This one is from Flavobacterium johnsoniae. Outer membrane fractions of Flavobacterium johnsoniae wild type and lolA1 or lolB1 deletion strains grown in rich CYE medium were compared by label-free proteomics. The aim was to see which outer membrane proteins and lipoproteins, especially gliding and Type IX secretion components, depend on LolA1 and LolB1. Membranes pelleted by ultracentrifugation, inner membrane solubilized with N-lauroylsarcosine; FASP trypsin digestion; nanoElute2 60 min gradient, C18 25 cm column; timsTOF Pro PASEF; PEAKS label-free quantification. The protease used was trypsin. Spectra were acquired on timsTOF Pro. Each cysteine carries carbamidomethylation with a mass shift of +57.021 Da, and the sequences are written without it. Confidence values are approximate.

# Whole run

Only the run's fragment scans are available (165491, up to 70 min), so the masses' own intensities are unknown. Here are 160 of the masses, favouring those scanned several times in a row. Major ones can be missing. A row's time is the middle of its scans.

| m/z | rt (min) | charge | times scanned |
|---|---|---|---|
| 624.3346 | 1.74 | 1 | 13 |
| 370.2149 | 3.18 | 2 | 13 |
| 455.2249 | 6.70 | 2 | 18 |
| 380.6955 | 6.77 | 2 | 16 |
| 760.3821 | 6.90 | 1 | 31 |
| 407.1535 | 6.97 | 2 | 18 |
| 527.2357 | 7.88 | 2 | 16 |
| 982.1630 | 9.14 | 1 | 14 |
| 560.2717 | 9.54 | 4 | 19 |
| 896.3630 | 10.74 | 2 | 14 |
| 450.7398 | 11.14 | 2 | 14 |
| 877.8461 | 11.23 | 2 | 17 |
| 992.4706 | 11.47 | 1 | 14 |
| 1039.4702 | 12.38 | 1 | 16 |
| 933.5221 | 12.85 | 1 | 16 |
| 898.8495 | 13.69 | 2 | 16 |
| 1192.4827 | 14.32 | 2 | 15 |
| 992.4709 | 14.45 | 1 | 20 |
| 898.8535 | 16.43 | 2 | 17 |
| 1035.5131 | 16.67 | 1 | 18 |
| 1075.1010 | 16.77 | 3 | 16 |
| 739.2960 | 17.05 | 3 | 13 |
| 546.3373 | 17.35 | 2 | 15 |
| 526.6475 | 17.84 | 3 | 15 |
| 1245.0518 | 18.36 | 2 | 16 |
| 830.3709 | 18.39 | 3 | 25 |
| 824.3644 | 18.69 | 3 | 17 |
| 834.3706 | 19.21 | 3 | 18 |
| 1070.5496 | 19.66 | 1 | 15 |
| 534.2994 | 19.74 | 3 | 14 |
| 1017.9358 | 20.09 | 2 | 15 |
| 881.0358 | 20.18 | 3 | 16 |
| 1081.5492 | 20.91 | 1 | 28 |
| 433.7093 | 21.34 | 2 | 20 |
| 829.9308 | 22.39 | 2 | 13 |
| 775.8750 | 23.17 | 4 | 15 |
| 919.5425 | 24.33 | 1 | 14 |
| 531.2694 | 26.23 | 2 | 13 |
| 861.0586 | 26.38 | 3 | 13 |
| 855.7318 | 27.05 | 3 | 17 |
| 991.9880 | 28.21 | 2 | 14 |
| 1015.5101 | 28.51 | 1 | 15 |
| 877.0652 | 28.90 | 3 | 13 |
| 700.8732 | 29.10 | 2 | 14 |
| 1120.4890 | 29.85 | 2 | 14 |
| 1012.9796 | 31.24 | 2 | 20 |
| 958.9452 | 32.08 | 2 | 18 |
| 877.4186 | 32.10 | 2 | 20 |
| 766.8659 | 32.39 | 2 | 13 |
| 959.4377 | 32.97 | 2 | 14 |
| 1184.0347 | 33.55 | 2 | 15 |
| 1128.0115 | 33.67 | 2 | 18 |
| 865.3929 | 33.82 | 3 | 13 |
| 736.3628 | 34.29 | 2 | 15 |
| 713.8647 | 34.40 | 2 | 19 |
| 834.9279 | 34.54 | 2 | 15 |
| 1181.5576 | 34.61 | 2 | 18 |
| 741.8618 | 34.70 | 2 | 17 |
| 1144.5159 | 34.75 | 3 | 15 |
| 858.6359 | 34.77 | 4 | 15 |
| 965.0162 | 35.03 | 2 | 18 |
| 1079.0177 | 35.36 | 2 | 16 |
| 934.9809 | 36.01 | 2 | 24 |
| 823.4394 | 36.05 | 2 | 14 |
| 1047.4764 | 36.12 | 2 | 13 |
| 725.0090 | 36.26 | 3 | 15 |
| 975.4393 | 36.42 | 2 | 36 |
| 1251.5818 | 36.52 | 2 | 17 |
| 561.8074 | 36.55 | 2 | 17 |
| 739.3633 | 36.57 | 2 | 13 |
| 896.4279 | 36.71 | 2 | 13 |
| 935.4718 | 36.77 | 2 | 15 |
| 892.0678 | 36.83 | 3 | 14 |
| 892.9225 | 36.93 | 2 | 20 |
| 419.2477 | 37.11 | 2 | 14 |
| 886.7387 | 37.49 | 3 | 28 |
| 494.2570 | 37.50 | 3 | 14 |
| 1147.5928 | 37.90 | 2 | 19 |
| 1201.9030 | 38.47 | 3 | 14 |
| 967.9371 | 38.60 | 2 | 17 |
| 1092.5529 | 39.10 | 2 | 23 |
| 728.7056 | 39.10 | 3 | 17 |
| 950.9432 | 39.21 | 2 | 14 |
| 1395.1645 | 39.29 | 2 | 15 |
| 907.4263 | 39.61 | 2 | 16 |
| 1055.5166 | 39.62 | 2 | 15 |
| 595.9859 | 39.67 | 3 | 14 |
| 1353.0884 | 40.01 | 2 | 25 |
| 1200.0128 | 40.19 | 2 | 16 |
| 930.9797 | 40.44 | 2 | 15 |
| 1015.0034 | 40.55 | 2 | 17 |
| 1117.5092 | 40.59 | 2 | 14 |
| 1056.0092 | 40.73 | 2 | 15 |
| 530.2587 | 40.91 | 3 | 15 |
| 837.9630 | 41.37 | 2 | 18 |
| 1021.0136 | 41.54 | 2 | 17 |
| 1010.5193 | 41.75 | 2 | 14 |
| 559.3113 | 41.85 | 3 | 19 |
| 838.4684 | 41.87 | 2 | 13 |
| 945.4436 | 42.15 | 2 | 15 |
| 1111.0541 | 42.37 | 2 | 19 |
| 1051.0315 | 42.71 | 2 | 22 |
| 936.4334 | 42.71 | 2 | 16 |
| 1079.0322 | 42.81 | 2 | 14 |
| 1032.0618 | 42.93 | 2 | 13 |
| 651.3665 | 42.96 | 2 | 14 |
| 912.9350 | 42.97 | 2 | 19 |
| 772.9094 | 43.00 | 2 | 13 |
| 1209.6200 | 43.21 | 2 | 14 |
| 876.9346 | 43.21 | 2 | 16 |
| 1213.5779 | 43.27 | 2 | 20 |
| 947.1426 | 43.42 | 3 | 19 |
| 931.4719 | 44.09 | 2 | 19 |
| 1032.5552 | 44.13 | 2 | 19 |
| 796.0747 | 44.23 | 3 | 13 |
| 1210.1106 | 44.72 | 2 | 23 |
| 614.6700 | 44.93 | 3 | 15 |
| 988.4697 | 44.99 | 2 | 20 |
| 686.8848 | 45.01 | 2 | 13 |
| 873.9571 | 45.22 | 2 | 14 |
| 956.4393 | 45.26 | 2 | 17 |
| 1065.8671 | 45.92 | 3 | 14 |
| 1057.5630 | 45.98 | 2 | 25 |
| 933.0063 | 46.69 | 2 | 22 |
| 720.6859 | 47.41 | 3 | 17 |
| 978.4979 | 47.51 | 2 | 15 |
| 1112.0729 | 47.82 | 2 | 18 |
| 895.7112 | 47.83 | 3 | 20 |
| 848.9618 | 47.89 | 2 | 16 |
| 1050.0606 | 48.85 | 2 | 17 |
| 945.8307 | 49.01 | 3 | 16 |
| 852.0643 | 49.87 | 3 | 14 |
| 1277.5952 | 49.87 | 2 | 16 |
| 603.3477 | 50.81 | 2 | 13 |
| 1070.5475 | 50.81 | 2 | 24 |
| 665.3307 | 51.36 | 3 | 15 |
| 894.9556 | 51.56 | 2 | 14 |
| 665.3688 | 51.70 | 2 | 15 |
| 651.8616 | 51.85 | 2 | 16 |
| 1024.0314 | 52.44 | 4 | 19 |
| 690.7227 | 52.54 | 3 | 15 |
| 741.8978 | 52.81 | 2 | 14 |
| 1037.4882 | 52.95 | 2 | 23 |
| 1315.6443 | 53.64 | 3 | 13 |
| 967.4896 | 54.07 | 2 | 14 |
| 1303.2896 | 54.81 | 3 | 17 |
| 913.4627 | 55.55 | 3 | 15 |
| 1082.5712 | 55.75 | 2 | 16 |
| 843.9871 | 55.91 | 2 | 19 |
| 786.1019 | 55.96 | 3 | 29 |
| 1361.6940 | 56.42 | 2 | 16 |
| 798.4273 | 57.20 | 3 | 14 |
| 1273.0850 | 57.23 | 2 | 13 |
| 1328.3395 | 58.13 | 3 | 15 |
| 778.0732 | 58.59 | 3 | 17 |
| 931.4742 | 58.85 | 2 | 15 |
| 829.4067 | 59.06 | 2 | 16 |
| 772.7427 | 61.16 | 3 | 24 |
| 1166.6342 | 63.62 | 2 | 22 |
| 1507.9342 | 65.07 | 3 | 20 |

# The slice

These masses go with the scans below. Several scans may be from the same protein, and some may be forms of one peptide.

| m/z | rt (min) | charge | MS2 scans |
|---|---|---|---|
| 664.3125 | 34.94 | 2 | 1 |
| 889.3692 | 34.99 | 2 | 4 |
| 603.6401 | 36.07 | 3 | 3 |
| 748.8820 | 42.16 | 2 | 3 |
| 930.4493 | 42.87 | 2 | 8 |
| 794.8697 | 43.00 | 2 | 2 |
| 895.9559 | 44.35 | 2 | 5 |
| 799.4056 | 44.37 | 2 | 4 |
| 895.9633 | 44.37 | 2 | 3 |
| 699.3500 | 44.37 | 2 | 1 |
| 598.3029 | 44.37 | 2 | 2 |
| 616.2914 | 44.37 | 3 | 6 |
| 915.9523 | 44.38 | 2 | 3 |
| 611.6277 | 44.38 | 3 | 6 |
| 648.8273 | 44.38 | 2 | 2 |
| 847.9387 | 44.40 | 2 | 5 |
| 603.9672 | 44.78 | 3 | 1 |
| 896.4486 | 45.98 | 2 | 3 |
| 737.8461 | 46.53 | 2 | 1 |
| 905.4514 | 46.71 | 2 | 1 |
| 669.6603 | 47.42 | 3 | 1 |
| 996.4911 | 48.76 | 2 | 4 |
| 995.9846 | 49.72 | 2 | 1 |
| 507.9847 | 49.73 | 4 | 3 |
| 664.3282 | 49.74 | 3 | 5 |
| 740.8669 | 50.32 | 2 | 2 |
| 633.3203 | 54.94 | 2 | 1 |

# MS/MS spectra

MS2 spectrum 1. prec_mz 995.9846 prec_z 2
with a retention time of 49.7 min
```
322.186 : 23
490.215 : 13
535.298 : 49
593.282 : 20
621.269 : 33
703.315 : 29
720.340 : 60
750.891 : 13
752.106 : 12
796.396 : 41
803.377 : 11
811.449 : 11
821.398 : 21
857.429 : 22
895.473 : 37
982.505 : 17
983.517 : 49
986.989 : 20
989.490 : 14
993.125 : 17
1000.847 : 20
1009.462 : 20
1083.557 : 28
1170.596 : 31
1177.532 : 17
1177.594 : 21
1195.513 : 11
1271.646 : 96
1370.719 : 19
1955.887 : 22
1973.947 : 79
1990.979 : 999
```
Best hit: FMVDQVTSTSVNFNVFR
Estimated confidence: almost certain, 99%
From: RagB/SusD domain protein (Fjoh_0404, A5FMX2)
Assigned peaks: precursor = 1990.979, y11 = 1271.646, b6 = 720.340, y4 = 535.298, y6 = 796.396, y7 = 895.473, b5 = 621.269, y10 = 1170.596, b6-NH3 = 703.315, y9 = 1083.557, y2 = 322.186, b7 = 821.398, b9 = 1009.462, precursor-H2O^2+ = 986.989, y12 = 1370.719, y8 = 982.505, b7-H2O = 803.377

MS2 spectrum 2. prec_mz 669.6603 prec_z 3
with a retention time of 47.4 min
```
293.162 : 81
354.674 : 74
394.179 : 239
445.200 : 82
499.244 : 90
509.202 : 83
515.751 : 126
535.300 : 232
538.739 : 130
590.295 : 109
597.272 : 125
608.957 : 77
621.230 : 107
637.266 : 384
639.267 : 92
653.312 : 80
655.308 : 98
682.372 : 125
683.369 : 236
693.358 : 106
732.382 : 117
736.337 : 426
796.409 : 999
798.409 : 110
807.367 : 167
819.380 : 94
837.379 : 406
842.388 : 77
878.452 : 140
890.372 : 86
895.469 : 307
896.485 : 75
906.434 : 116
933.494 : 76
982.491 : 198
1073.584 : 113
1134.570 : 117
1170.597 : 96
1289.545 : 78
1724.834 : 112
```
Relative to scan 1, this peptide measures about 16.00 Da heavier. Recurring here: that scan's y4, y6, y7, y8 and y10. Moved by the same mass: scan 1's b5 to 637.266, b6 to 736.337.
Best hit: FM(ox)VDQVTSTSVNFNVFR
Estimated confidence: almost certain, 99%
From: RagB/SusD domain protein (Fjoh_0404, A5FMX2)
Assigned peaks: y6 = 796.409, b6 = 736.337, b7 = 837.379, b5 = 637.266, y7 = 895.469, b3 = 394.179, y4 = 535.300, y8 = 982.491, y7-NH3 = 878.452, y5 = 682.372, y14-H2O^2+ = 798.409, y10 = 1170.597, b7-H2O = 819.380, b4 = 509.202

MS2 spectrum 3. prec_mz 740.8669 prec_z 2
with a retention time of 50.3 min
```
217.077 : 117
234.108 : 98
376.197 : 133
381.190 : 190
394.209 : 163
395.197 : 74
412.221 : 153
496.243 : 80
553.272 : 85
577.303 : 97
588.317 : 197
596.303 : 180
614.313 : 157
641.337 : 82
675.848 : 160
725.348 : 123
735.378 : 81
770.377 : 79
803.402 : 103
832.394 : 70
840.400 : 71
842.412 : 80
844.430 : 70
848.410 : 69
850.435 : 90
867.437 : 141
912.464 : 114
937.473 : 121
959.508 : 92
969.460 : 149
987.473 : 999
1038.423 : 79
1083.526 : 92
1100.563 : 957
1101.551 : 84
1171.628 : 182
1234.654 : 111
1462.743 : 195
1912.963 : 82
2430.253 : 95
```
Best hit: NPTVTTPEFLFTN
Estimated confidence: almost certain, 99%
From: RagB/SusD domain protein (Fjoh_0404, A5FMX2)
Assigned peaks: b9 = 987.473, b10 = 1100.563, b6-H2O = 596.303, b4-H2O = 394.209, b6 = 614.313, b4 = 412.221, b9-H2O = 969.460, y7 = 867.437, y2 = 234.108, b10-NH3 = 1083.526, y5 = 641.337, b5-NH3 = 496.243, y6 = 770.377, b4-NH3 = 395.197, b8 = 840.400

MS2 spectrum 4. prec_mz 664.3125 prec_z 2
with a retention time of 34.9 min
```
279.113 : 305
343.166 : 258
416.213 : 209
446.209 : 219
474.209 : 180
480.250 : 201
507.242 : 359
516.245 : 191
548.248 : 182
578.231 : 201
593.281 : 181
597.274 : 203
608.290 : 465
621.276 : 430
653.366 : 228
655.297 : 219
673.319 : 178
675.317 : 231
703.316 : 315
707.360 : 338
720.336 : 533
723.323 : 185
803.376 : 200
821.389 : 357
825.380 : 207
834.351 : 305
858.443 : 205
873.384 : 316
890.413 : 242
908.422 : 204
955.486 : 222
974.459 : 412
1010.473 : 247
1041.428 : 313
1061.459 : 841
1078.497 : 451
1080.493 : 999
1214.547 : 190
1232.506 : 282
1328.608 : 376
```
Relative to scan 1, this peptide measures about 663.34 Da lighter. Shared peaks include that scan's b5, b6 and b7. Shifted by that mass: that scan's y10 to 507.242 (y5 here), y11 to 608.290 (y6 here), y12 to 707.360 (y7 here).
Best hit: FMVDQVTSTSVN
Estimated confidence: highly likely, 90%
From: RagB/SusD domain protein (Fjoh_0404, A5FMX2)
Assigned peaks: b6 = 720.336, y6 = 608.290, b10-H2O = 1078.497, b5 = 621.276, y5 = 507.242, b7 = 821.389, y7 = 707.360, b6-NH3 = 703.316, b8-H2O = 890.413, int QVTS = 416.213, b8 = 908.422, b7-H2O = 803.376, a5 = 593.281

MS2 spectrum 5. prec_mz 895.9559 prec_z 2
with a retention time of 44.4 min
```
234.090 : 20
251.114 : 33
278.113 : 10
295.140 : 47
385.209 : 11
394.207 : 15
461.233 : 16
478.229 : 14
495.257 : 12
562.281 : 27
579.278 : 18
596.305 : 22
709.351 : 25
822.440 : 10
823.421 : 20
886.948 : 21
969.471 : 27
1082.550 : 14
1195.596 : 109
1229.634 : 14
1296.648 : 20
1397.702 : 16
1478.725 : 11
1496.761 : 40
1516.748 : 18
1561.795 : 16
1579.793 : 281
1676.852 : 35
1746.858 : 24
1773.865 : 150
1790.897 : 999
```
Best hit: NPT(-h2o)VTTPEFLFTNAEK
Estimated confidence: highly likely, 90%
From: RagB/SusD domain protein (Fjoh_0404, A5FMX2)
Assigned peaks: precursor = 1790.897, y14 = 1579.793, y10 = 1195.596, b3 = 295.140, y13 = 1496.761, y15 = 1676.852, y5 = 562.281, b9 = 969.471, y6 = 709.351, b6 = 596.305, precursor-H2O^2+ = 886.948, y11 = 1296.648, b6-NH3 = 579.278, y4 = 461.233, y14-H2O = 1561.795, y12 = 1397.702, b4 = 394.207, b10 = 1082.550, b11 = 1229.634, b5-NH3 = 478.229, b5 = 495.257, int T(-h2o)VTT = 385.209, y7 = 822.440, b3-NH3 = 278.113

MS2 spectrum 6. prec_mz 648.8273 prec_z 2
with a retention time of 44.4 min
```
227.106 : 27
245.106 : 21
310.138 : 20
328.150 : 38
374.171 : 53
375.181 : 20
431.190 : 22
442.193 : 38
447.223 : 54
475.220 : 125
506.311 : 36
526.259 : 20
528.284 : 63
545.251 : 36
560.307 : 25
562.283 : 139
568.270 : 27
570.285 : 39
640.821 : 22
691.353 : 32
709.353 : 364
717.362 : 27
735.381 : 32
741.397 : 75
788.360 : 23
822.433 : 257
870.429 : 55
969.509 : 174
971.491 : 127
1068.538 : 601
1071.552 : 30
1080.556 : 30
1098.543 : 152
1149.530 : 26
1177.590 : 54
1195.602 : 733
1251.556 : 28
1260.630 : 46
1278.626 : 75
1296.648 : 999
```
Compared with scan 5, the neutral mass is about 494.26 Da lighter. The peaks in common include that scan's y5, y6, y7 and y10. Shifted by that mass: that scan's b9 to 475.220 (b4 here), b11 to 735.381 (b6 here).
Best hit: TPEFLFTNAEK
Estimated confidence: almost certain, 99%
From: RagB/SusD domain protein (Fjoh_0404, A5FMX2)
Assigned peaks: precursor = 1296.648, y10 = 1195.602, y6 = 709.353, y7 = 822.433, y8 = 969.509, y9 = 1098.543, y5 = 562.283, b4 = 475.220, y10-H2O = 1177.590, a4 = 447.223, int PEF = 374.171, b5-H2O = 570.285, b3 = 328.150, y5-NH3 = 545.251, y6-H2O = 691.353, b6 = 735.381, y9-H2O = 1080.556, b6-H2O = 717.362, b3-H2O = 310.138

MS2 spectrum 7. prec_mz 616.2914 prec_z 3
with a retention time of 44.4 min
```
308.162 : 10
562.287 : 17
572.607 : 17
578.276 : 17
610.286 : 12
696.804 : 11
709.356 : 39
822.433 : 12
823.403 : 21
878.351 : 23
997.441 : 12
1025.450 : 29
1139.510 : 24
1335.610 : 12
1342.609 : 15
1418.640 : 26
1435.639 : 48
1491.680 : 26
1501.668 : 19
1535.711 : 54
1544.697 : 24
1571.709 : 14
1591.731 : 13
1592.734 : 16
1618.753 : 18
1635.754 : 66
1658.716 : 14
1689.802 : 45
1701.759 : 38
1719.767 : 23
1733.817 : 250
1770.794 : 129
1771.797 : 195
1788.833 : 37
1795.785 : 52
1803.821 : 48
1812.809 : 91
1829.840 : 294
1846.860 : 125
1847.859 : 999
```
Best hit: NPTVTTPEFLFTNAEK plus a potassium ion in place of a proton (+37.956 Da), site not determined
Estimated confidence: about even, 40%
Close rivals: other (about even, 60%)
From: RagB/SusD domain protein (Fjoh_0404, A5FMX2), if the peptide is right
Assigned peaks: precursor = 1846.860, y14 = 1635.754, y12 = 1435.639, y6 = 709.356, b9 = 1025.450, y12-NH3 = 1418.640, b8 = 878.351, y14-NH3 = 1618.753, y15^3+ = 578.276, y5 = 562.287, b14 = 1571.709, precursor-H2O^3+ = 610.286, a9 = 997.441, y7 = 822.433

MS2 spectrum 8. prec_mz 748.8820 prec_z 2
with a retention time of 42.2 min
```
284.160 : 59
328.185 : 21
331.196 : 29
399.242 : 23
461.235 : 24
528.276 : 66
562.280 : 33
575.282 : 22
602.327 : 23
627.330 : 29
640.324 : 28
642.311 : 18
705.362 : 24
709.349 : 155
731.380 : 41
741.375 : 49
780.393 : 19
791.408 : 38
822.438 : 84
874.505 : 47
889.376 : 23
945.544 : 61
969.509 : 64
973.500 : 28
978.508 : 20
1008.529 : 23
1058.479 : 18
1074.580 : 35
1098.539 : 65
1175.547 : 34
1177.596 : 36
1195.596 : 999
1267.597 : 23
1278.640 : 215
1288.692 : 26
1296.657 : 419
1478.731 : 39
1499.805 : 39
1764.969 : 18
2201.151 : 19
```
Against scan 6, this peptide measures about 200.11 Da heavier. Recurring here: scan 6's y5, y6, y7, y8, y9 and y10.
Best hit: VTTPEFLFTNAEK
Estimated confidence: almost certain, 99%
From: RagB/SusD domain protein (Fjoh_0404, A5FMX2)
Assigned peaks: y10 = 1195.596, y11 = 1296.657, y11-H2O = 1278.640, y6 = 709.349, y7 = 822.438, b5 = 528.276, y9 = 1098.539, y8 = 969.509, b3-H2O = 284.160, y10-H2O = 1177.596, y5 = 562.280, y11-NH3^2+ = 640.324, y4 = 461.235

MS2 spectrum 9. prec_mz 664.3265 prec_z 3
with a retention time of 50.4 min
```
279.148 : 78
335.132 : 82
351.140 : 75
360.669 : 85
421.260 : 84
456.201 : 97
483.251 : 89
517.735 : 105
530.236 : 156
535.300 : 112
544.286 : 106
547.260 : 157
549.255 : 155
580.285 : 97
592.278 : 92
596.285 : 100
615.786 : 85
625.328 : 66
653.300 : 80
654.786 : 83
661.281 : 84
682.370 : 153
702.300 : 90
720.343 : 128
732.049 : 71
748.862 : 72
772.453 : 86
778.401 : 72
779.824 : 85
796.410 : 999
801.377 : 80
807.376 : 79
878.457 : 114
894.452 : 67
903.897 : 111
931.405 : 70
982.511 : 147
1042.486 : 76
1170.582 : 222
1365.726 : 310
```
The same neutral mass as scan 1, in a different charge state. Recurring here: that scan's b6, y4, y6, y8 and y10.
Best hit: FMVDQVTSTSVNFNVFR
Estimated confidence: highly likely, 90%
From: RagB/SusD domain protein (Fjoh_0404, A5FMX2)
Assigned peaks: y6 = 796.410, y10 = 1170.582, y5 = 682.370, y8 = 982.511, b6 = 720.343, y7-NH3 = 878.457, y4 = 535.300, y8-NH3^2+ = 483.251, y3 = 421.260

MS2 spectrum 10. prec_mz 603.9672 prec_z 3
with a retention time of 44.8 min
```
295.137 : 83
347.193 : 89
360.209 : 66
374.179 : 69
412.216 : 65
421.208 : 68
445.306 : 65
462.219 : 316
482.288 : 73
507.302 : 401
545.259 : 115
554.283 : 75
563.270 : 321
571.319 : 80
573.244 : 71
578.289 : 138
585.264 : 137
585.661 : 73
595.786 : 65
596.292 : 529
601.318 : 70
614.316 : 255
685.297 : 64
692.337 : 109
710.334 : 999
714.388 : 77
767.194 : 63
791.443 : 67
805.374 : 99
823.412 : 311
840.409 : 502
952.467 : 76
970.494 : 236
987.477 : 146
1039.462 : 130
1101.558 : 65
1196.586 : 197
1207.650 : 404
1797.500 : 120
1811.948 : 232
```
Against scan 3, this peptide measures about 329.16 Da heavier. The peaks in common include scan 3's b4, b6, b8 and b9. Moved by the same mass: scan 3's y2 to 563.270 (y5 here), y5 to 970.494 (y8 here), y7 to 1196.586 (y10 here).
Best hit: NPTVTTPEFLFTN(deam)AEK
Estimated confidence: almost certain, 98%
From: RagB/SusD domain protein (Fjoh_0404, A5FMX2)
Assigned peaks: y6 = 710.334, b6-H2O = 596.292, b8 = 840.409, y5 = 563.270, y4 = 462.219, y7 = 823.412, b6 = 614.316, y8 = 970.494, y10 = 1196.586, b9 = 987.477, y5-H2O = 545.259, y6-H2O = 692.337, y3 = 347.193, b3-H2O = 295.137, y8-H2O = 952.467, b4 = 412.216

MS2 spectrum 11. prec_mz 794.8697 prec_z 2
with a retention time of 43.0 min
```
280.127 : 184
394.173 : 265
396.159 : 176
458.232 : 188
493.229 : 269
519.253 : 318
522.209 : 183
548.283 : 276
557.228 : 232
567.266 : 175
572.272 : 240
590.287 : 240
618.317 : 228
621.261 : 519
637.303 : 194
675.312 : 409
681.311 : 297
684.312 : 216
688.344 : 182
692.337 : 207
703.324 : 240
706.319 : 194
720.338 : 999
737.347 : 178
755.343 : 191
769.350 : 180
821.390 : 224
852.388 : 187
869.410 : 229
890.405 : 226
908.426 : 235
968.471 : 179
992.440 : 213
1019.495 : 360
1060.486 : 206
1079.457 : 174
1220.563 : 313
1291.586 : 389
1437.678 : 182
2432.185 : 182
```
Against scan 4, the neutral mass is about 261.11 Da heavier. Recurring here: scan 4's b5, b6, b7 and b8. Shifted by that mass: that scan's y6 to 869.410 (y8 here), y7 to 968.471 (y9 here).
Best hit: FMVDQVTSTSVNFN
Estimated confidence: highly likely, 90%
From: RagB/SusD domain protein (Fjoh_0404, A5FMX2)
Assigned peaks: b6 = 720.338, b5 = 621.261, b12-H2O = 1291.586, y6 = 681.311, y3 = 394.173, b6-NH3 = 703.324, b8 = 908.426, y8 = 869.410, b8-H2O = 890.405, b7 = 821.390, b9-NH3 = 992.440, y8-NH3 = 852.388, y2 = 280.127, y9 = 968.471, b10-NH3 = 1079.457

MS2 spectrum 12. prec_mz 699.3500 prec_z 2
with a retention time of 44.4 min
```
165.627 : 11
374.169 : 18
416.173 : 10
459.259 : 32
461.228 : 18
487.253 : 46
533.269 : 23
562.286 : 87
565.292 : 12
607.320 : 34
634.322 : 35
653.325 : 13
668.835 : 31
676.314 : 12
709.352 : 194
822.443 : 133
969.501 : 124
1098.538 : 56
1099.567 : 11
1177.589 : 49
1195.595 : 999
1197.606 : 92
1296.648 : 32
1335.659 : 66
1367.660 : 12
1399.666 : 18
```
Against scan 8, this peptide measures about 99.06 Da lighter. Recurring here: scan 8's y4, y5, y6, y7, y8, y9, y10 and y11.
Best hit: TTPEFLFTNAEK
Estimated confidence: almost certain, 99%
From: RagB/SusD domain protein (Fjoh_0404, A5FMX2)
Assigned peaks: y10 = 1195.595, y6 = 709.352, y7 = 822.443, y8 = 969.501, y5 = 562.286, y9 = 1098.538, y10-H2O = 1177.589, int PEFL = 487.253, int PEFLF = 634.322, y11 = 1296.648, int PEF = 374.169, y4 = 461.228

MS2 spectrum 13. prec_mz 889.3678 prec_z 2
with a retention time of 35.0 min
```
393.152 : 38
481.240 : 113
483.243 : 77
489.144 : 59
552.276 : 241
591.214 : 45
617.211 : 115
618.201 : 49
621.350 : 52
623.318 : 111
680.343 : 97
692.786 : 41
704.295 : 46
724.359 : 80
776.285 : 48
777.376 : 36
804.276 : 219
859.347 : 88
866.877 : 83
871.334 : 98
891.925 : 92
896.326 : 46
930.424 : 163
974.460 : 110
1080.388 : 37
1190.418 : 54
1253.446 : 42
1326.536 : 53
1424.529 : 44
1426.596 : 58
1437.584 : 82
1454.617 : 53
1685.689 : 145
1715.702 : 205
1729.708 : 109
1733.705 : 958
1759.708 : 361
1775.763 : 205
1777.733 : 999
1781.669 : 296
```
Best hit: unidentified

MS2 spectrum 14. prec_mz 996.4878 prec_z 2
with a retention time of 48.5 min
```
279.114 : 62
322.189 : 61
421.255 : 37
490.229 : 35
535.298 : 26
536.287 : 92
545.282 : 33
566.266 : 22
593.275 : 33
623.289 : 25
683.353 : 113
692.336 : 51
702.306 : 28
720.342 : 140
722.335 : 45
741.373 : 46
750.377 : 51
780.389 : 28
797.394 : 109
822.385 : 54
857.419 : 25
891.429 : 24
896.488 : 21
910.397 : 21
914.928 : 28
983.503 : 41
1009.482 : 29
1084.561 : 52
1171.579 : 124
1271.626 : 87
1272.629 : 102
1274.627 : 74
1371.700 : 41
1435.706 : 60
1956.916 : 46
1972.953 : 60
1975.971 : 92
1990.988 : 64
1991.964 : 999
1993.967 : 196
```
Relative to scan 9, the neutral mass is about 1.00 Da heavier. Recurring here: scan 9's b6 and y3. Moved by the same mass: scan 9's y8 to 983.503, y10 to 1171.579.
Best hit: FMVDQVTSTSVNFN(deam)VFR
Estimated confidence: highly likely, 95%
From: RagB/SusD domain protein (Fjoh_0404, A5FMX2)
Assigned peaks: precursor = 1991.964, b6 = 720.342, y10 = 1171.579, y5 = 683.353, y6 = 797.394, y11 = 1272.629, y4 = 536.287, b2 = 279.114, y2 = 322.189, y9 = 1084.561, y13^2+ = 750.377, y13-H2O^2+ = 741.373, y12 = 1371.700, y8 = 983.503, y3 = 421.255, b9 = 1009.482, y15^2+ = 857.419

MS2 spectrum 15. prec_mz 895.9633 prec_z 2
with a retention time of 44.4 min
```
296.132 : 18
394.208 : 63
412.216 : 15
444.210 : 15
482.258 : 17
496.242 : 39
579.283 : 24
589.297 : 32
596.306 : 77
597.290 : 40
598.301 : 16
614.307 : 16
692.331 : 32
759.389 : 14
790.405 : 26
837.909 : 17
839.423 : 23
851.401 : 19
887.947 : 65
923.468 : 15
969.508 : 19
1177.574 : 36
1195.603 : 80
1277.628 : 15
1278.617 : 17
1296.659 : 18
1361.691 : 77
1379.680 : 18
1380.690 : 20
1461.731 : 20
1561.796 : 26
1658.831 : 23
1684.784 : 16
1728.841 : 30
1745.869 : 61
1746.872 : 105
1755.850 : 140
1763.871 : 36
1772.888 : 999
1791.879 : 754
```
Best hit: NPTVT(-h2o)TPEFLFTNAEK
Estimated confidence: less likely, 20%
Close rivals: NPTVTT(-h2o)PEFLFTNAEK (less likely, 15%); other (more likely than not, 65%)
From: RagB/SusD domain protein (Fjoh_0404, A5FMX2), if the peptide is right
Assigned peaks for the leading candidate: y10 = 1195.603, y12-H2O = 1361.691, b6 = 596.306, b4-H2O = 394.208, y10-H2O = 1177.574, y6-NH3 = 692.331, y10-H2O^2+ = 589.297, y14^2+ = 790.405, y14-H2O = 1561.796, b6-NH3 = 579.283, y15-H2O = 1658.831, y12 isotope = 1380.690, y13-NH3 = 1461.731, y8 = 969.508, y11 = 1296.659, y12 = 1379.680, y11-H2O = 1278.617, y10^2+ = 598.301, b4 = 412.216, y4-NH3 = 444.210

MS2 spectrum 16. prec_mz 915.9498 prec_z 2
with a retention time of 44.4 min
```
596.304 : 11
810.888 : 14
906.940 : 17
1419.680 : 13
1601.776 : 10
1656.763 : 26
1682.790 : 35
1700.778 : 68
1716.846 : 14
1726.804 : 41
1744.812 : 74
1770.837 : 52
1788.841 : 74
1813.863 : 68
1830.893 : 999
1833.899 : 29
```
Best hit: NPTVTTPEFLFTNAEK plus a sodium ion in place of a proton (+21.982 Da), site not determined
Estimated confidence: about even, 40%
Close rivals: other (about even, 60%)
From: RagB/SusD domain protein (Fjoh_0404, A5FMX2), if the peptide is right
Assigned peaks: precursor = 1830.893, precursor-H2O^2+ = 906.940, y15 = 1716.846, y12 = 1419.680, b6-H2O = 596.304, y14-H2O = 1601.776

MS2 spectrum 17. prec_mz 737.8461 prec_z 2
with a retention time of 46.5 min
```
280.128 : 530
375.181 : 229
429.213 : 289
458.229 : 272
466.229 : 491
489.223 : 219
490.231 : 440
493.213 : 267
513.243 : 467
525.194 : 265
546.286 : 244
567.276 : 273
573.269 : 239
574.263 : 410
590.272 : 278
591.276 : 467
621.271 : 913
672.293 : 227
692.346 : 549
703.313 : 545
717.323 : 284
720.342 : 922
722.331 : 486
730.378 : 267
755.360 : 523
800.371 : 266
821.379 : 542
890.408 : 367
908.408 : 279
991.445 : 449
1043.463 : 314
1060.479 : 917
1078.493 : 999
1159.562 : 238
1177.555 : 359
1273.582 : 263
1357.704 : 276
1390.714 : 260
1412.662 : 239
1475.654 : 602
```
Against scan 11, the neutral mass is about 114.05 Da lighter. Recurring here: scan 11's b5, b6, b7 and b8. Shifted by that mass: scan 11's y3 to 280.128 (y2 here), y6 to 567.276 (y5 here), y8 to 755.360 (y7 here).
Best hit: FMVDQVTSTSVNF
Estimated confidence: almost certain, 99%
From: RagB/SusD domain protein (Fjoh_0404, A5FMX2)
Assigned peaks: b10-H2O = 1078.493, b6 = 720.342, b5 = 621.271, a6 = 692.346, b6-NH3 = 703.313, b7 = 821.379, y2 = 280.128, y7 = 755.360, y4 = 466.229, b9-H2O = 991.445, b8-H2O = 890.408, b11-H2O = 1177.555, b8 = 908.408, y5 = 567.276, b4 = 493.213

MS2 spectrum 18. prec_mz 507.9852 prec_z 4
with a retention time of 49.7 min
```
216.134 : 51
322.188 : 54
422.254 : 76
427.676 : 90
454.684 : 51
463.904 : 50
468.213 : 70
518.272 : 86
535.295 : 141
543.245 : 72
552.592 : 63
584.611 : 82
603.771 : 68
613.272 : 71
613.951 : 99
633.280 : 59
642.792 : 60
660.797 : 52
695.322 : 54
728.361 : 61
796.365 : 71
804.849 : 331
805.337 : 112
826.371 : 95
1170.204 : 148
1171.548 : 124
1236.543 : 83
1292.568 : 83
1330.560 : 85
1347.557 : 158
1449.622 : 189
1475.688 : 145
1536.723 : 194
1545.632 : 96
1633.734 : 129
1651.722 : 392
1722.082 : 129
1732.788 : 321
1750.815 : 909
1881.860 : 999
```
Best hit: FMVDQVTSTSVNFNVFR and a calcium ion in place of two protons (+37.947 Da), position not fixed by the fragments
Estimated confidence: about even, 40%
Close rivals: other (about even, 60%)
From: RagB/SusD domain protein (Fjoh_0404, A5FMX2), if the peptide is right
Assigned peaks: y16 = 1881.860, y15 = 1750.815, y14 = 1651.722, y15-H2O = 1732.788, b12 = 1347.557, y4 = 535.295, y14-H2O = 1633.734, y14^2+ = 826.371, y4-NH3 = 518.272, y2 = 322.188

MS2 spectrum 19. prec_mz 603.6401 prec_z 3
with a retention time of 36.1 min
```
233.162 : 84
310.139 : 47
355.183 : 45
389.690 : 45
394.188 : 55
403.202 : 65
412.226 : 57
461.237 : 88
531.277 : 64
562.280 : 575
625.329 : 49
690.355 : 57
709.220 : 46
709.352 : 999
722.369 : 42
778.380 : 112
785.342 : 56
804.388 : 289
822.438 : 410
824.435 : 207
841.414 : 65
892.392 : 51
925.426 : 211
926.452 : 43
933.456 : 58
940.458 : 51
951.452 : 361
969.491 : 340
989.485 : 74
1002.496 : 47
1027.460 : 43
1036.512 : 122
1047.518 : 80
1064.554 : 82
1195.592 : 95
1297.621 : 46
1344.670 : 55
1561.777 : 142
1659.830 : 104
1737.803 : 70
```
Compared with scan 10, this peptide measures about 0.98 Da lighter. Shared peaks include that scan's b4. Shifted by that mass: that scan's y4 to 461.237, y5 to 562.280, y6 to 709.352, y7 to 822.438, y8 to 969.491.
Best hit: NPTVTTPEFLFTNAEK
Estimated confidence: highly likely, 90%
From: RagB/SusD domain protein (Fjoh_0404, A5FMX2)
Assigned peaks: y6 = 709.352, y5 = 562.280, y7 = 822.438, y8 = 969.491, y10 = 1195.592, y4 = 461.237, y7-NH3^2+ = 403.202, b4 = 412.226, y12-H2O^2+ = 690.355, y6^2+ = 355.183

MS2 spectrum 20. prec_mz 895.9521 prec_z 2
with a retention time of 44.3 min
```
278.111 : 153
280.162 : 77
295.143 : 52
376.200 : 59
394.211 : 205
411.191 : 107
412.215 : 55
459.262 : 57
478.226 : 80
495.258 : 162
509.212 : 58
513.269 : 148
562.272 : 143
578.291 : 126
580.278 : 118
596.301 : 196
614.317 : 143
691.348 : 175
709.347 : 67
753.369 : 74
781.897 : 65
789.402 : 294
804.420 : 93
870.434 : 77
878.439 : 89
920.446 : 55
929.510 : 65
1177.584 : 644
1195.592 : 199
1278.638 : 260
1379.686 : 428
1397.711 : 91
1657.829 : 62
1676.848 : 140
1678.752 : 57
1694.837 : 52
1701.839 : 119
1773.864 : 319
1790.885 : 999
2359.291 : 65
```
Best hit: no peptide assigned

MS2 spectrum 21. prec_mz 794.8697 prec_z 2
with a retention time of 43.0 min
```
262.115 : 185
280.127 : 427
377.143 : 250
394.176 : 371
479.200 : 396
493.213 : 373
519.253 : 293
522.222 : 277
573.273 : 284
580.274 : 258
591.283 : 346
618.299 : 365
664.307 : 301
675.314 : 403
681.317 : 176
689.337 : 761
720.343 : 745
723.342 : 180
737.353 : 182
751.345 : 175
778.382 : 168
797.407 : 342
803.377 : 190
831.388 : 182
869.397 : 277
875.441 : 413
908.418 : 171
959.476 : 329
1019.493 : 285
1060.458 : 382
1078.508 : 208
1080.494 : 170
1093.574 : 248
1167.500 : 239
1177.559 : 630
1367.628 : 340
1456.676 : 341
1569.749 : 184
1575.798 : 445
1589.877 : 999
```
Same precursor as scan 11 and at about the same time. The peaks in common include that scan's b6, b8, y2, y3, y6 and y8.
Best hit: FMVDQVTSTSVNFN
Estimated confidence: almost certain, 99%
From: RagB/SusD domain protein (Fjoh_0404, A5FMX2)
Assigned peaks: b6 = 720.343, b11-H2O = 1177.559, y2 = 280.127, b4 = 493.213, y3 = 394.176, b13 = 1456.676, y8 = 869.397, y5 = 580.274, y3-NH3 = 377.143, b10-H2O = 1078.508, b7-H2O = 803.377, y6 = 681.317, b8 = 908.418

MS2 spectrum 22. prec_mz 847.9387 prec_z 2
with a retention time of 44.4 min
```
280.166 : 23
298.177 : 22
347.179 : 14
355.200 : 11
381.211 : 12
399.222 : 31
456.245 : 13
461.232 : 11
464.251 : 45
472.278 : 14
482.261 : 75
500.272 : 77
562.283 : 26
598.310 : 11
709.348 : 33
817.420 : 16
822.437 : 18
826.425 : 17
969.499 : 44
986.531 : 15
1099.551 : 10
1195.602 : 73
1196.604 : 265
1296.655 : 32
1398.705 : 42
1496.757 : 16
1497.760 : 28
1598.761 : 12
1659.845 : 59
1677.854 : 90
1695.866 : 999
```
Against scan 19, this peptide measures about 114.04 Da lighter. Shared peaks include that scan's y4, y5, y6, y7, y8 and y10.
Best hit: PTVTTPEFLFTNAEK
Estimated confidence: almost certain, 99%
From: RagB/SusD domain protein (Fjoh_0404, A5FMX2)
Assigned peaks: b5 = 500.272, b5-H2O = 482.261, y10 = 1195.602, y8 = 969.499, y6 = 709.348, y11 = 1296.655, b4 = 399.222, y13 isotope = 1497.760, y5 = 562.283, b3-H2O = 280.166, b3 = 298.177, y7 = 822.437, y13 = 1496.757, b9 = 986.531, a5 = 472.278, b4-H2O = 381.211, y10^2+ = 598.310, y4 = 461.232

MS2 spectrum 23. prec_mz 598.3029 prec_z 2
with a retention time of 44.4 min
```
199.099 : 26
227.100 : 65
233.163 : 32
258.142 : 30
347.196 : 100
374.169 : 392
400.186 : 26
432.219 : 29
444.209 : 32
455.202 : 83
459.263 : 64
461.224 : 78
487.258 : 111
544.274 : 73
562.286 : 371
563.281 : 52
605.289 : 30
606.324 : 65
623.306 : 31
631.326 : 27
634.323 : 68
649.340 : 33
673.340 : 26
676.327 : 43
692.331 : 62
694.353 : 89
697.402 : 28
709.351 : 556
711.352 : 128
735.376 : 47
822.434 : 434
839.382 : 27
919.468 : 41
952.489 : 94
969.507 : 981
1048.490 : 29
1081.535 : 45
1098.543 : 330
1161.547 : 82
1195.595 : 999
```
Against scan 6, the neutral mass is about 101.05 Da lighter. Shared peaks include that scan's y5, y6, y7, y8 and y9. Moved by the same mass: scan 6's b3 to 227.100 (b2 here), b4 to 374.169 (b3 here), b6 to 634.323 (b5 here).
Best hit: PEFLFTNAEK
Estimated confidence: almost certain, 99%
From: RagB/SusD domain protein (Fjoh_0404, A5FMX2)
Assigned peaks: precursor = 1195.595, y8 = 969.507, y6 = 709.351, y7 = 822.434, b3 = 374.169, y5 = 562.286, y9 = 1098.543, b4 = 487.258, y3 = 347.196, y8-NH3 = 952.489, y5-H2O = 544.274, b5 = 634.323, a5 = 606.324, b2 = 227.100, a4 = 459.263, y6-NH3 = 692.331, b6 = 735.376, y9-NH3 = 1081.535, y4-NH3 = 444.209, y2-H2O = 258.142

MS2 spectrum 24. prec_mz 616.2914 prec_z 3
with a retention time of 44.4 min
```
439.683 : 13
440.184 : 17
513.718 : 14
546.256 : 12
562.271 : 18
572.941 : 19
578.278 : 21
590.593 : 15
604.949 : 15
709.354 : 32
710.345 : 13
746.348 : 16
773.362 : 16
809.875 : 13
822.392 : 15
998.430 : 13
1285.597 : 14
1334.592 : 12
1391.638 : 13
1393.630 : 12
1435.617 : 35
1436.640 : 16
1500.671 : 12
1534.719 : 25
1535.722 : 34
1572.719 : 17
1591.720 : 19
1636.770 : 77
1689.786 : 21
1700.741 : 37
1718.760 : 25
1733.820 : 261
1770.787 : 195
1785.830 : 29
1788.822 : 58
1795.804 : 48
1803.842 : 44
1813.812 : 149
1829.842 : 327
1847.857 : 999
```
Best hit: NPTVTTPEFLFTNAEK + a calcium ion in place of two protons (+37.947 Da) (site open)
Estimated confidence: about even, 40%
Close rivals: other (about even, 60%)
From: RagB/SusD domain protein (Fjoh_0404, A5FMX2), if the peptide is right
Assigned peaks: b15 = 1700.741, y12 = 1435.617, y13 isotope = 1535.722, y6 = 709.354, y13 = 1534.719, y15^3+ = 578.278, b11 = 1285.597, y14-NH3^2+ = 809.875, y11 = 1334.592, b13 = 1500.671

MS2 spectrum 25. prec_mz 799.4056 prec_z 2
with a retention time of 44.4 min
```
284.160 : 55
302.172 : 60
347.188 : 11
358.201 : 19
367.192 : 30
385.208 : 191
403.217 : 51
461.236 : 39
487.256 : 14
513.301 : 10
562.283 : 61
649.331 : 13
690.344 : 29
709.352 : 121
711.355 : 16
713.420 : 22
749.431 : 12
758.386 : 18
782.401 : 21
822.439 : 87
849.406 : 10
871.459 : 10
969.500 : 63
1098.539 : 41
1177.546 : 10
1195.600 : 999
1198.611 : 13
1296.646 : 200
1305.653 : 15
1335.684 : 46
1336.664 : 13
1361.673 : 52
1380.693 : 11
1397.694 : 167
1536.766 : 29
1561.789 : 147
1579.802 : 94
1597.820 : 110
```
Against scan 22, this peptide measures about 97.07 Da lighter. Recurring here: that scan's y4, y5, y6, y7, y8, y10 and y11.
Best hit: TVTTPEFLFTNAEK
Estimated confidence: almost certain, 99%
From: RagB/SusD domain protein (Fjoh_0404, A5FMX2)
Assigned peaks: y10 = 1195.600, y11 = 1296.646, b4-H2O = 385.208, y12 = 1397.694, y6 = 709.352, precursor = 1597.820, y7 = 822.439, y8 = 969.500, y5 = 562.283, b3 = 302.172, b3-H2O = 284.160, b4 = 403.217, y9 = 1098.539, y4 = 461.236, y12-H2O^2+ = 690.344, b12-NH3 = 1305.653, int PEFL = 487.256, y3 = 347.188, b8-H2O = 871.459

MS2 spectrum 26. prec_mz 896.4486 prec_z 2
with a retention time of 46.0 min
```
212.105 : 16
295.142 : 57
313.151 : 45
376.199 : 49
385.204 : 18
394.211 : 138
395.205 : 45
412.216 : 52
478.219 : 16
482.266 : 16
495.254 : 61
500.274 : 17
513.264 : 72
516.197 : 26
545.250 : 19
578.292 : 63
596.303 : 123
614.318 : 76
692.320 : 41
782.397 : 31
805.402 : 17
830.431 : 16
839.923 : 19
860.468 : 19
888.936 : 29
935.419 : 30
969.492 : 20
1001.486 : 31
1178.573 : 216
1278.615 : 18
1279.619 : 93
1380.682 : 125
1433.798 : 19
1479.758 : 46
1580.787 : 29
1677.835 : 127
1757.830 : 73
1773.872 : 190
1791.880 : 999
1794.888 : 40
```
Against scan 19, this peptide measures about 17.02 Da lighter. Shared peaks include scan 19's b4. Moved by the same mass: that scan's y6 to 692.320, y10 to 1178.573.
Best hit: NPTVTTPEFLFTN(-nh3)AEK
Estimated confidence: more likely than not, 70%
Close rivals: other (less likely, 30%)
From: RagB/SusD domain protein (Fjoh_0404, A5FMX2), if the peptide is right
Assigned peaks: precursor = 1791.880, y10 = 1178.573, b4-H2O = 394.211, y15 = 1677.835, y12 = 1380.682, b6-H2O = 596.303, y11 = 1279.619, b6 = 614.318, b5 = 513.264, b5-H2O = 495.254, b3-H2O = 295.142, b4 = 412.216, y13 = 1479.758, b3 = 313.151, y6 = 692.320, y14-NH3^2+ = 782.397, y14 = 1580.787, y5 = 545.250, int PTVTT = 500.274, y7 = 805.402, y15-H2O^2+ = 830.431, b2 = 212.105

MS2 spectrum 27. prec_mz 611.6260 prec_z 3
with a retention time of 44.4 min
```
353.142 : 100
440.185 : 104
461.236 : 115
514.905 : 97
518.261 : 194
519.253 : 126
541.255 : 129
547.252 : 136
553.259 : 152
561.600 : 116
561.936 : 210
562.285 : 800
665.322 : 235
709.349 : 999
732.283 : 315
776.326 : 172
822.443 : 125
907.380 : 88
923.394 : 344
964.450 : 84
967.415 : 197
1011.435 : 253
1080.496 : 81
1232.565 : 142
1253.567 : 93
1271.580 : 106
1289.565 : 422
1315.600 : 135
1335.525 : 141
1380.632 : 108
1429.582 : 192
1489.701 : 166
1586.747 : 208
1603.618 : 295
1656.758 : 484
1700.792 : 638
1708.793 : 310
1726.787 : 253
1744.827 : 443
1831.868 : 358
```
Best hit: NPTVTTPEFLFTNAEK plus an aluminium ion in place of three protons (+23.958 Da), site not determined
Estimated confidence: about even, 40%
Close rivals: other (about even, 60%)
From: RagB/SusD domain protein (Fjoh_0404, A5FMX2), if the peptide is right
Assigned peaks: y6 = 709.349, y5 = 562.285, y15-H2O = 1700.792, b9 = 1011.435, y7 = 822.443, y4 = 461.236, b11 = 1271.580, b11-H2O = 1253.567

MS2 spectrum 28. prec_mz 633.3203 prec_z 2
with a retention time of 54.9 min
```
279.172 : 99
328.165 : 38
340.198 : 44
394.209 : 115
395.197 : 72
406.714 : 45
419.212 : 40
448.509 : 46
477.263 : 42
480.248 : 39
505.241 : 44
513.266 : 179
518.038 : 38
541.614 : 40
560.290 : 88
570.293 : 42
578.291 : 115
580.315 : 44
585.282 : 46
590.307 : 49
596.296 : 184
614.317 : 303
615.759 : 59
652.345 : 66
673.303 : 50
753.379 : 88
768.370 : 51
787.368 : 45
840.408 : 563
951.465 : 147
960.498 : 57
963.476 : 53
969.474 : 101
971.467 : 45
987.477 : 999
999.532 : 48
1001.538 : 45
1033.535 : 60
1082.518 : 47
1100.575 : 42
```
Against scan 3, this peptide measures about 215.09 Da lighter. The peaks in common include that scan's b6, b8, b9 and b10. Moved by the same mass: scan 3's y7 to 652.345 (y5 here).
Best hit: NPTVTTPEFLF
Estimated confidence: almost certain, 98%
From: RagB/SusD domain protein (Fjoh_0404, A5FMX2)
Assigned peaks: b9 = 987.477, b8 = 840.408, b6 = 614.317, b6-H2O = 596.296, b5 = 513.266, b4-H2O = 394.209, b9-H2O = 969.474, y2 = 279.172, y6 = 753.379, b4-NH3 = 395.197, y5 = 652.345, b10 = 1100.575

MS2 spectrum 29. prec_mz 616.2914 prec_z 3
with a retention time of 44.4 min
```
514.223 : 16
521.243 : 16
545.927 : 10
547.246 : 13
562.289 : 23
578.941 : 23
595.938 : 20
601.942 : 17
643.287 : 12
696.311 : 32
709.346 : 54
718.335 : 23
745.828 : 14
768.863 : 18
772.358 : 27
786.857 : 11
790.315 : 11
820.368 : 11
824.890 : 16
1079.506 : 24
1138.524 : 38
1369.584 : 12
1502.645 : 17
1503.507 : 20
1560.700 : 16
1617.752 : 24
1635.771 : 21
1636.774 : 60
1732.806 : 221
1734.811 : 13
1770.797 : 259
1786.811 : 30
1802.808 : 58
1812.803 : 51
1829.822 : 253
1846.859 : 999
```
Best hit: NPTVTTPEFLFTNAEK + a calcium ion in place of two protons (+37.947 Da) (site open)
Estimated confidence: about even, 40%
Close rivals: other (about even, 60%)
From: RagB/SusD domain protein (Fjoh_0404, A5FMX2), if the peptide is right
Assigned peaks: precursor = 1846.859, y15 = 1732.806, y6 = 709.346, b10 = 1138.524, y14-H2O = 1617.752, y5 = 562.289, y12^2+ = 718.335, y14 = 1635.771, b12-NH3 = 1369.584, y14^3+ = 545.927

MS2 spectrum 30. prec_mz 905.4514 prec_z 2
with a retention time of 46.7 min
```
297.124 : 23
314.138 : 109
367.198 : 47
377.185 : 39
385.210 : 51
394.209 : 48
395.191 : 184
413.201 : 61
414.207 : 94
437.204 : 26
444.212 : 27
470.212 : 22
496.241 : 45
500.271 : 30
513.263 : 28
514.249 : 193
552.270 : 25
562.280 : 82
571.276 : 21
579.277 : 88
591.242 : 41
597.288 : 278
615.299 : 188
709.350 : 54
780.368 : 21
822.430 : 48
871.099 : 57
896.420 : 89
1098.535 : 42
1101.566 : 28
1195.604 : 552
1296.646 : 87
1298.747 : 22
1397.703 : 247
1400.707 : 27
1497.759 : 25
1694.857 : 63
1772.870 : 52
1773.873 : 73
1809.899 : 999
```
Relative to scan 19, the neutral mass is about 0.99 Da heavier. Recurring here: scan 19's y5, y6, y7 and y10.
Best hit: N(deam)PTVTTPEFLFTNAEK
Estimated confidence: almost certain, 99%
From: RagB/SusD domain protein (Fjoh_0404, A5FMX2)
Assigned peaks: y10 = 1195.604, b6-H2O = 597.288, y12 = 1397.703, b5 = 514.249, b6 = 615.299, b4-H2O = 395.191, b3 = 314.138, y11 = 1296.646, y5 = 562.280, y15 = 1694.857, b4 = 413.201, y6 = 709.350, a4 = 385.210, y7 = 822.430, b5-H2O = 496.241, y9 = 1098.535, int PTVTT = 500.271, b10 = 1101.566, y4-NH3 = 444.212

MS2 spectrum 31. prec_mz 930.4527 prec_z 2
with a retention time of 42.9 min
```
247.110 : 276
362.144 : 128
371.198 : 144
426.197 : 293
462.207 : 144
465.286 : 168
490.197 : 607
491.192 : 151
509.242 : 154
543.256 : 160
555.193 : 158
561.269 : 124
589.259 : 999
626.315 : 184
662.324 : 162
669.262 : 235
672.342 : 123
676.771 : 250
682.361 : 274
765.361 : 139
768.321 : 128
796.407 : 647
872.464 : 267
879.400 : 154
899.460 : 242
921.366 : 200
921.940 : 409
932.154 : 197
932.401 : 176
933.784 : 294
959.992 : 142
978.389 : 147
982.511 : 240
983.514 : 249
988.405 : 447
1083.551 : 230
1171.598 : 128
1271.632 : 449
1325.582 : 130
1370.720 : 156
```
Compared with scan 2, the neutral mass is about 147.07 Da lighter. Recurring here: scan 2's y5, y6 and y8. Shifted by that mass: that scan's b3 to 247.110 (b2 here), b4 to 362.144 (b3 here), b5 to 490.197 (b4 here), b6 to 589.259 (b5 here).
Best hit: M(ox)VDQVTSTSVNFNVFR
Estimated confidence: almost certain, 99%
From: RagB/SusD domain protein (Fjoh_0404, A5FMX2)
Assigned peaks: b5 = 589.259, y6 = 796.407, b4 = 490.197, y11 = 1271.632, precursor-NH3^2+ = 921.940, b4-CH4SO = 426.197, b2 = 247.110, y5 = 682.361, y8 isotope = 983.514, y8 = 982.511, y9 = 1083.551, b6-CH4SO = 626.315, y12 = 1370.720, b12 = 1325.582, b3 = 362.144, a5 = 561.269

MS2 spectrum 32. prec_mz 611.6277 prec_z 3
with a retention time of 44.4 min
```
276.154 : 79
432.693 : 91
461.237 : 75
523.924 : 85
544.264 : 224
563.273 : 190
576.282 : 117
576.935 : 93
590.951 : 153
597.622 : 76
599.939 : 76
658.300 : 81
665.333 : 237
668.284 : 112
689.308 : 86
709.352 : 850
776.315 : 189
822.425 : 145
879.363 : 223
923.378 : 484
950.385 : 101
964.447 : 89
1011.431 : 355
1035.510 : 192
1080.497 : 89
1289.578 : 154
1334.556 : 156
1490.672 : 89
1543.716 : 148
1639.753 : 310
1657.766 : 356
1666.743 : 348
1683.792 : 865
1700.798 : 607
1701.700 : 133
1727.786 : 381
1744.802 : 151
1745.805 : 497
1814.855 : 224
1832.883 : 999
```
Best hit: NPTVTTPEFLFTNAEK with an aluminium ion in place of three protons (+23.958 Da); the site is not settled
Estimated confidence: about even, 40%
Close rivals: other (about even, 60%)
From: RagB/SusD domain protein (Fjoh_0404, A5FMX2), if the peptide is right
Assigned peaks: y6 = 709.352, y15-H2O = 1700.798, b9 = 1011.431, y5-H2O = 544.264, y7 = 822.425, y2 = 276.154, y4 = 461.237

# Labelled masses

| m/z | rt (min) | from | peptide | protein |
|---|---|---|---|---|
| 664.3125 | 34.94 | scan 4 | FMVDQVTSTSVN | RagB/SusD domain protein (A5FMX2) |
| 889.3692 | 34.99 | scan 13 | unknown | - |
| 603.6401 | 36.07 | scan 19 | NPTVTTPEFLFTNAEK | RagB/SusD domain protein (A5FMX2) |
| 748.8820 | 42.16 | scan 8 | VTTPEFLFTNAEK | RagB/SusD domain protein (A5FMX2) |
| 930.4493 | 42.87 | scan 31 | M(ox)VDQVTSTSVNFNVFR | RagB/SusD domain protein (A5FMX2) |
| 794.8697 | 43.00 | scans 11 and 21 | FMVDQVTSTSVNFN | RagB/SusD domain protein (A5FMX2) |
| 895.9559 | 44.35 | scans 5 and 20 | NPT(-h2o)VTTPEFLFTNAEK | RagB/SusD domain protein (A5FMX2) |
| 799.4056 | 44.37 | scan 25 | TVTTPEFLFTNAEK | RagB/SusD domain protein (A5FMX2) |
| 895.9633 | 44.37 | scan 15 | NPTVT(-h2o)TPEFLFTNAEK (only a guess) | RagB/SusD domain protein (A5FMX2), if the peptide is right |
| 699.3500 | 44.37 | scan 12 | TTPEFLFTNAEK | RagB/SusD domain protein (A5FMX2) |
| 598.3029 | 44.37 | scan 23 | PEFLFTNAEK | RagB/SusD domain protein (A5FMX2) |
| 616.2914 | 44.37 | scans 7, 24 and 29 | NPTVTTPEFLFTNAEK plus a potassium ion in place of a proton (+37.956 Da), site not determined (only a guess) | RagB/SusD domain protein (A5FMX2), if the peptide is right |
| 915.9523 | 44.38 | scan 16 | NPTVTTPEFLFTNAEK with a sodium ion in place of a proton (+21.982 Da); the site is not settled (only a guess) | RagB/SusD domain protein (A5FMX2), if the peptide is right |
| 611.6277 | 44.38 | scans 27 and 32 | NPTVTTPEFLFTNAEK with an aluminium ion in place of three protons (+23.958 Da); the site is not settled (only a guess) | RagB/SusD domain protein (A5FMX2), if the peptide is right |
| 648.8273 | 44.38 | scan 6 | TPEFLFTNAEK | RagB/SusD domain protein (A5FMX2) |
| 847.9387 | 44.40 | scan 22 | PTVTTPEFLFTNAEK | RagB/SusD domain protein (A5FMX2) |
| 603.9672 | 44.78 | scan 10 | NPTVTTPEFLFTN(deam)AEK | RagB/SusD domain protein (A5FMX2) |
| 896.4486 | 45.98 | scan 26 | NPTVTTPEFLFTN(-nh3)AEK (uncertain) | RagB/SusD domain protein (A5FMX2), if the peptide is right |
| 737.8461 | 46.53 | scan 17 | FMVDQVTSTSVNF | RagB/SusD domain protein (A5FMX2) |
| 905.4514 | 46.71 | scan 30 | N(deam)PTVTTPEFLFTNAEK | RagB/SusD domain protein (A5FMX2) |
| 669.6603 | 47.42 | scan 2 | FM(ox)VDQVTSTSVNFNVFR | RagB/SusD domain protein (A5FMX2) |
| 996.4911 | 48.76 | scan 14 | FMVDQVTSTSVNFN(deam)VFR | RagB/SusD domain protein (A5FMX2) |
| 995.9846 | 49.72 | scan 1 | FMVDQVTSTSVNFNVFR | RagB/SusD domain protein (A5FMX2) |
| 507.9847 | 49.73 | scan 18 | FMVDQVTSTSVNFNVFR, carrying a calcium ion in place of two protons (+37.947 Da) at an undetermined site (only a guess) | RagB/SusD domain protein (A5FMX2), if the peptide is right |
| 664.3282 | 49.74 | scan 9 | FMVDQVTSTSVNFNVFR | RagB/SusD domain protein (A5FMX2) |
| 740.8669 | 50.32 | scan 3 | NPTVTTPEFLFTN | RagB/SusD domain protein (A5FMX2) |
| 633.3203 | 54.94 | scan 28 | NPTVTTPEFLF | RagB/SusD domain protein (A5FMX2) |

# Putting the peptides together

- Scans 1, 2, 3, 4, 5, 6, 8, 9, 10, 11, 12, 14, 17, 19, 21, 22, 23, 25, 28, 30 and 31: 14 peptides of RagB/SusD domain protein (Fjoh_0404, A5FMX2). These scans cover residues 31-63 of its 488 residues. Scans 7, 15, 16, 18, 24, 26, 27, 29 and 32 may belong here too.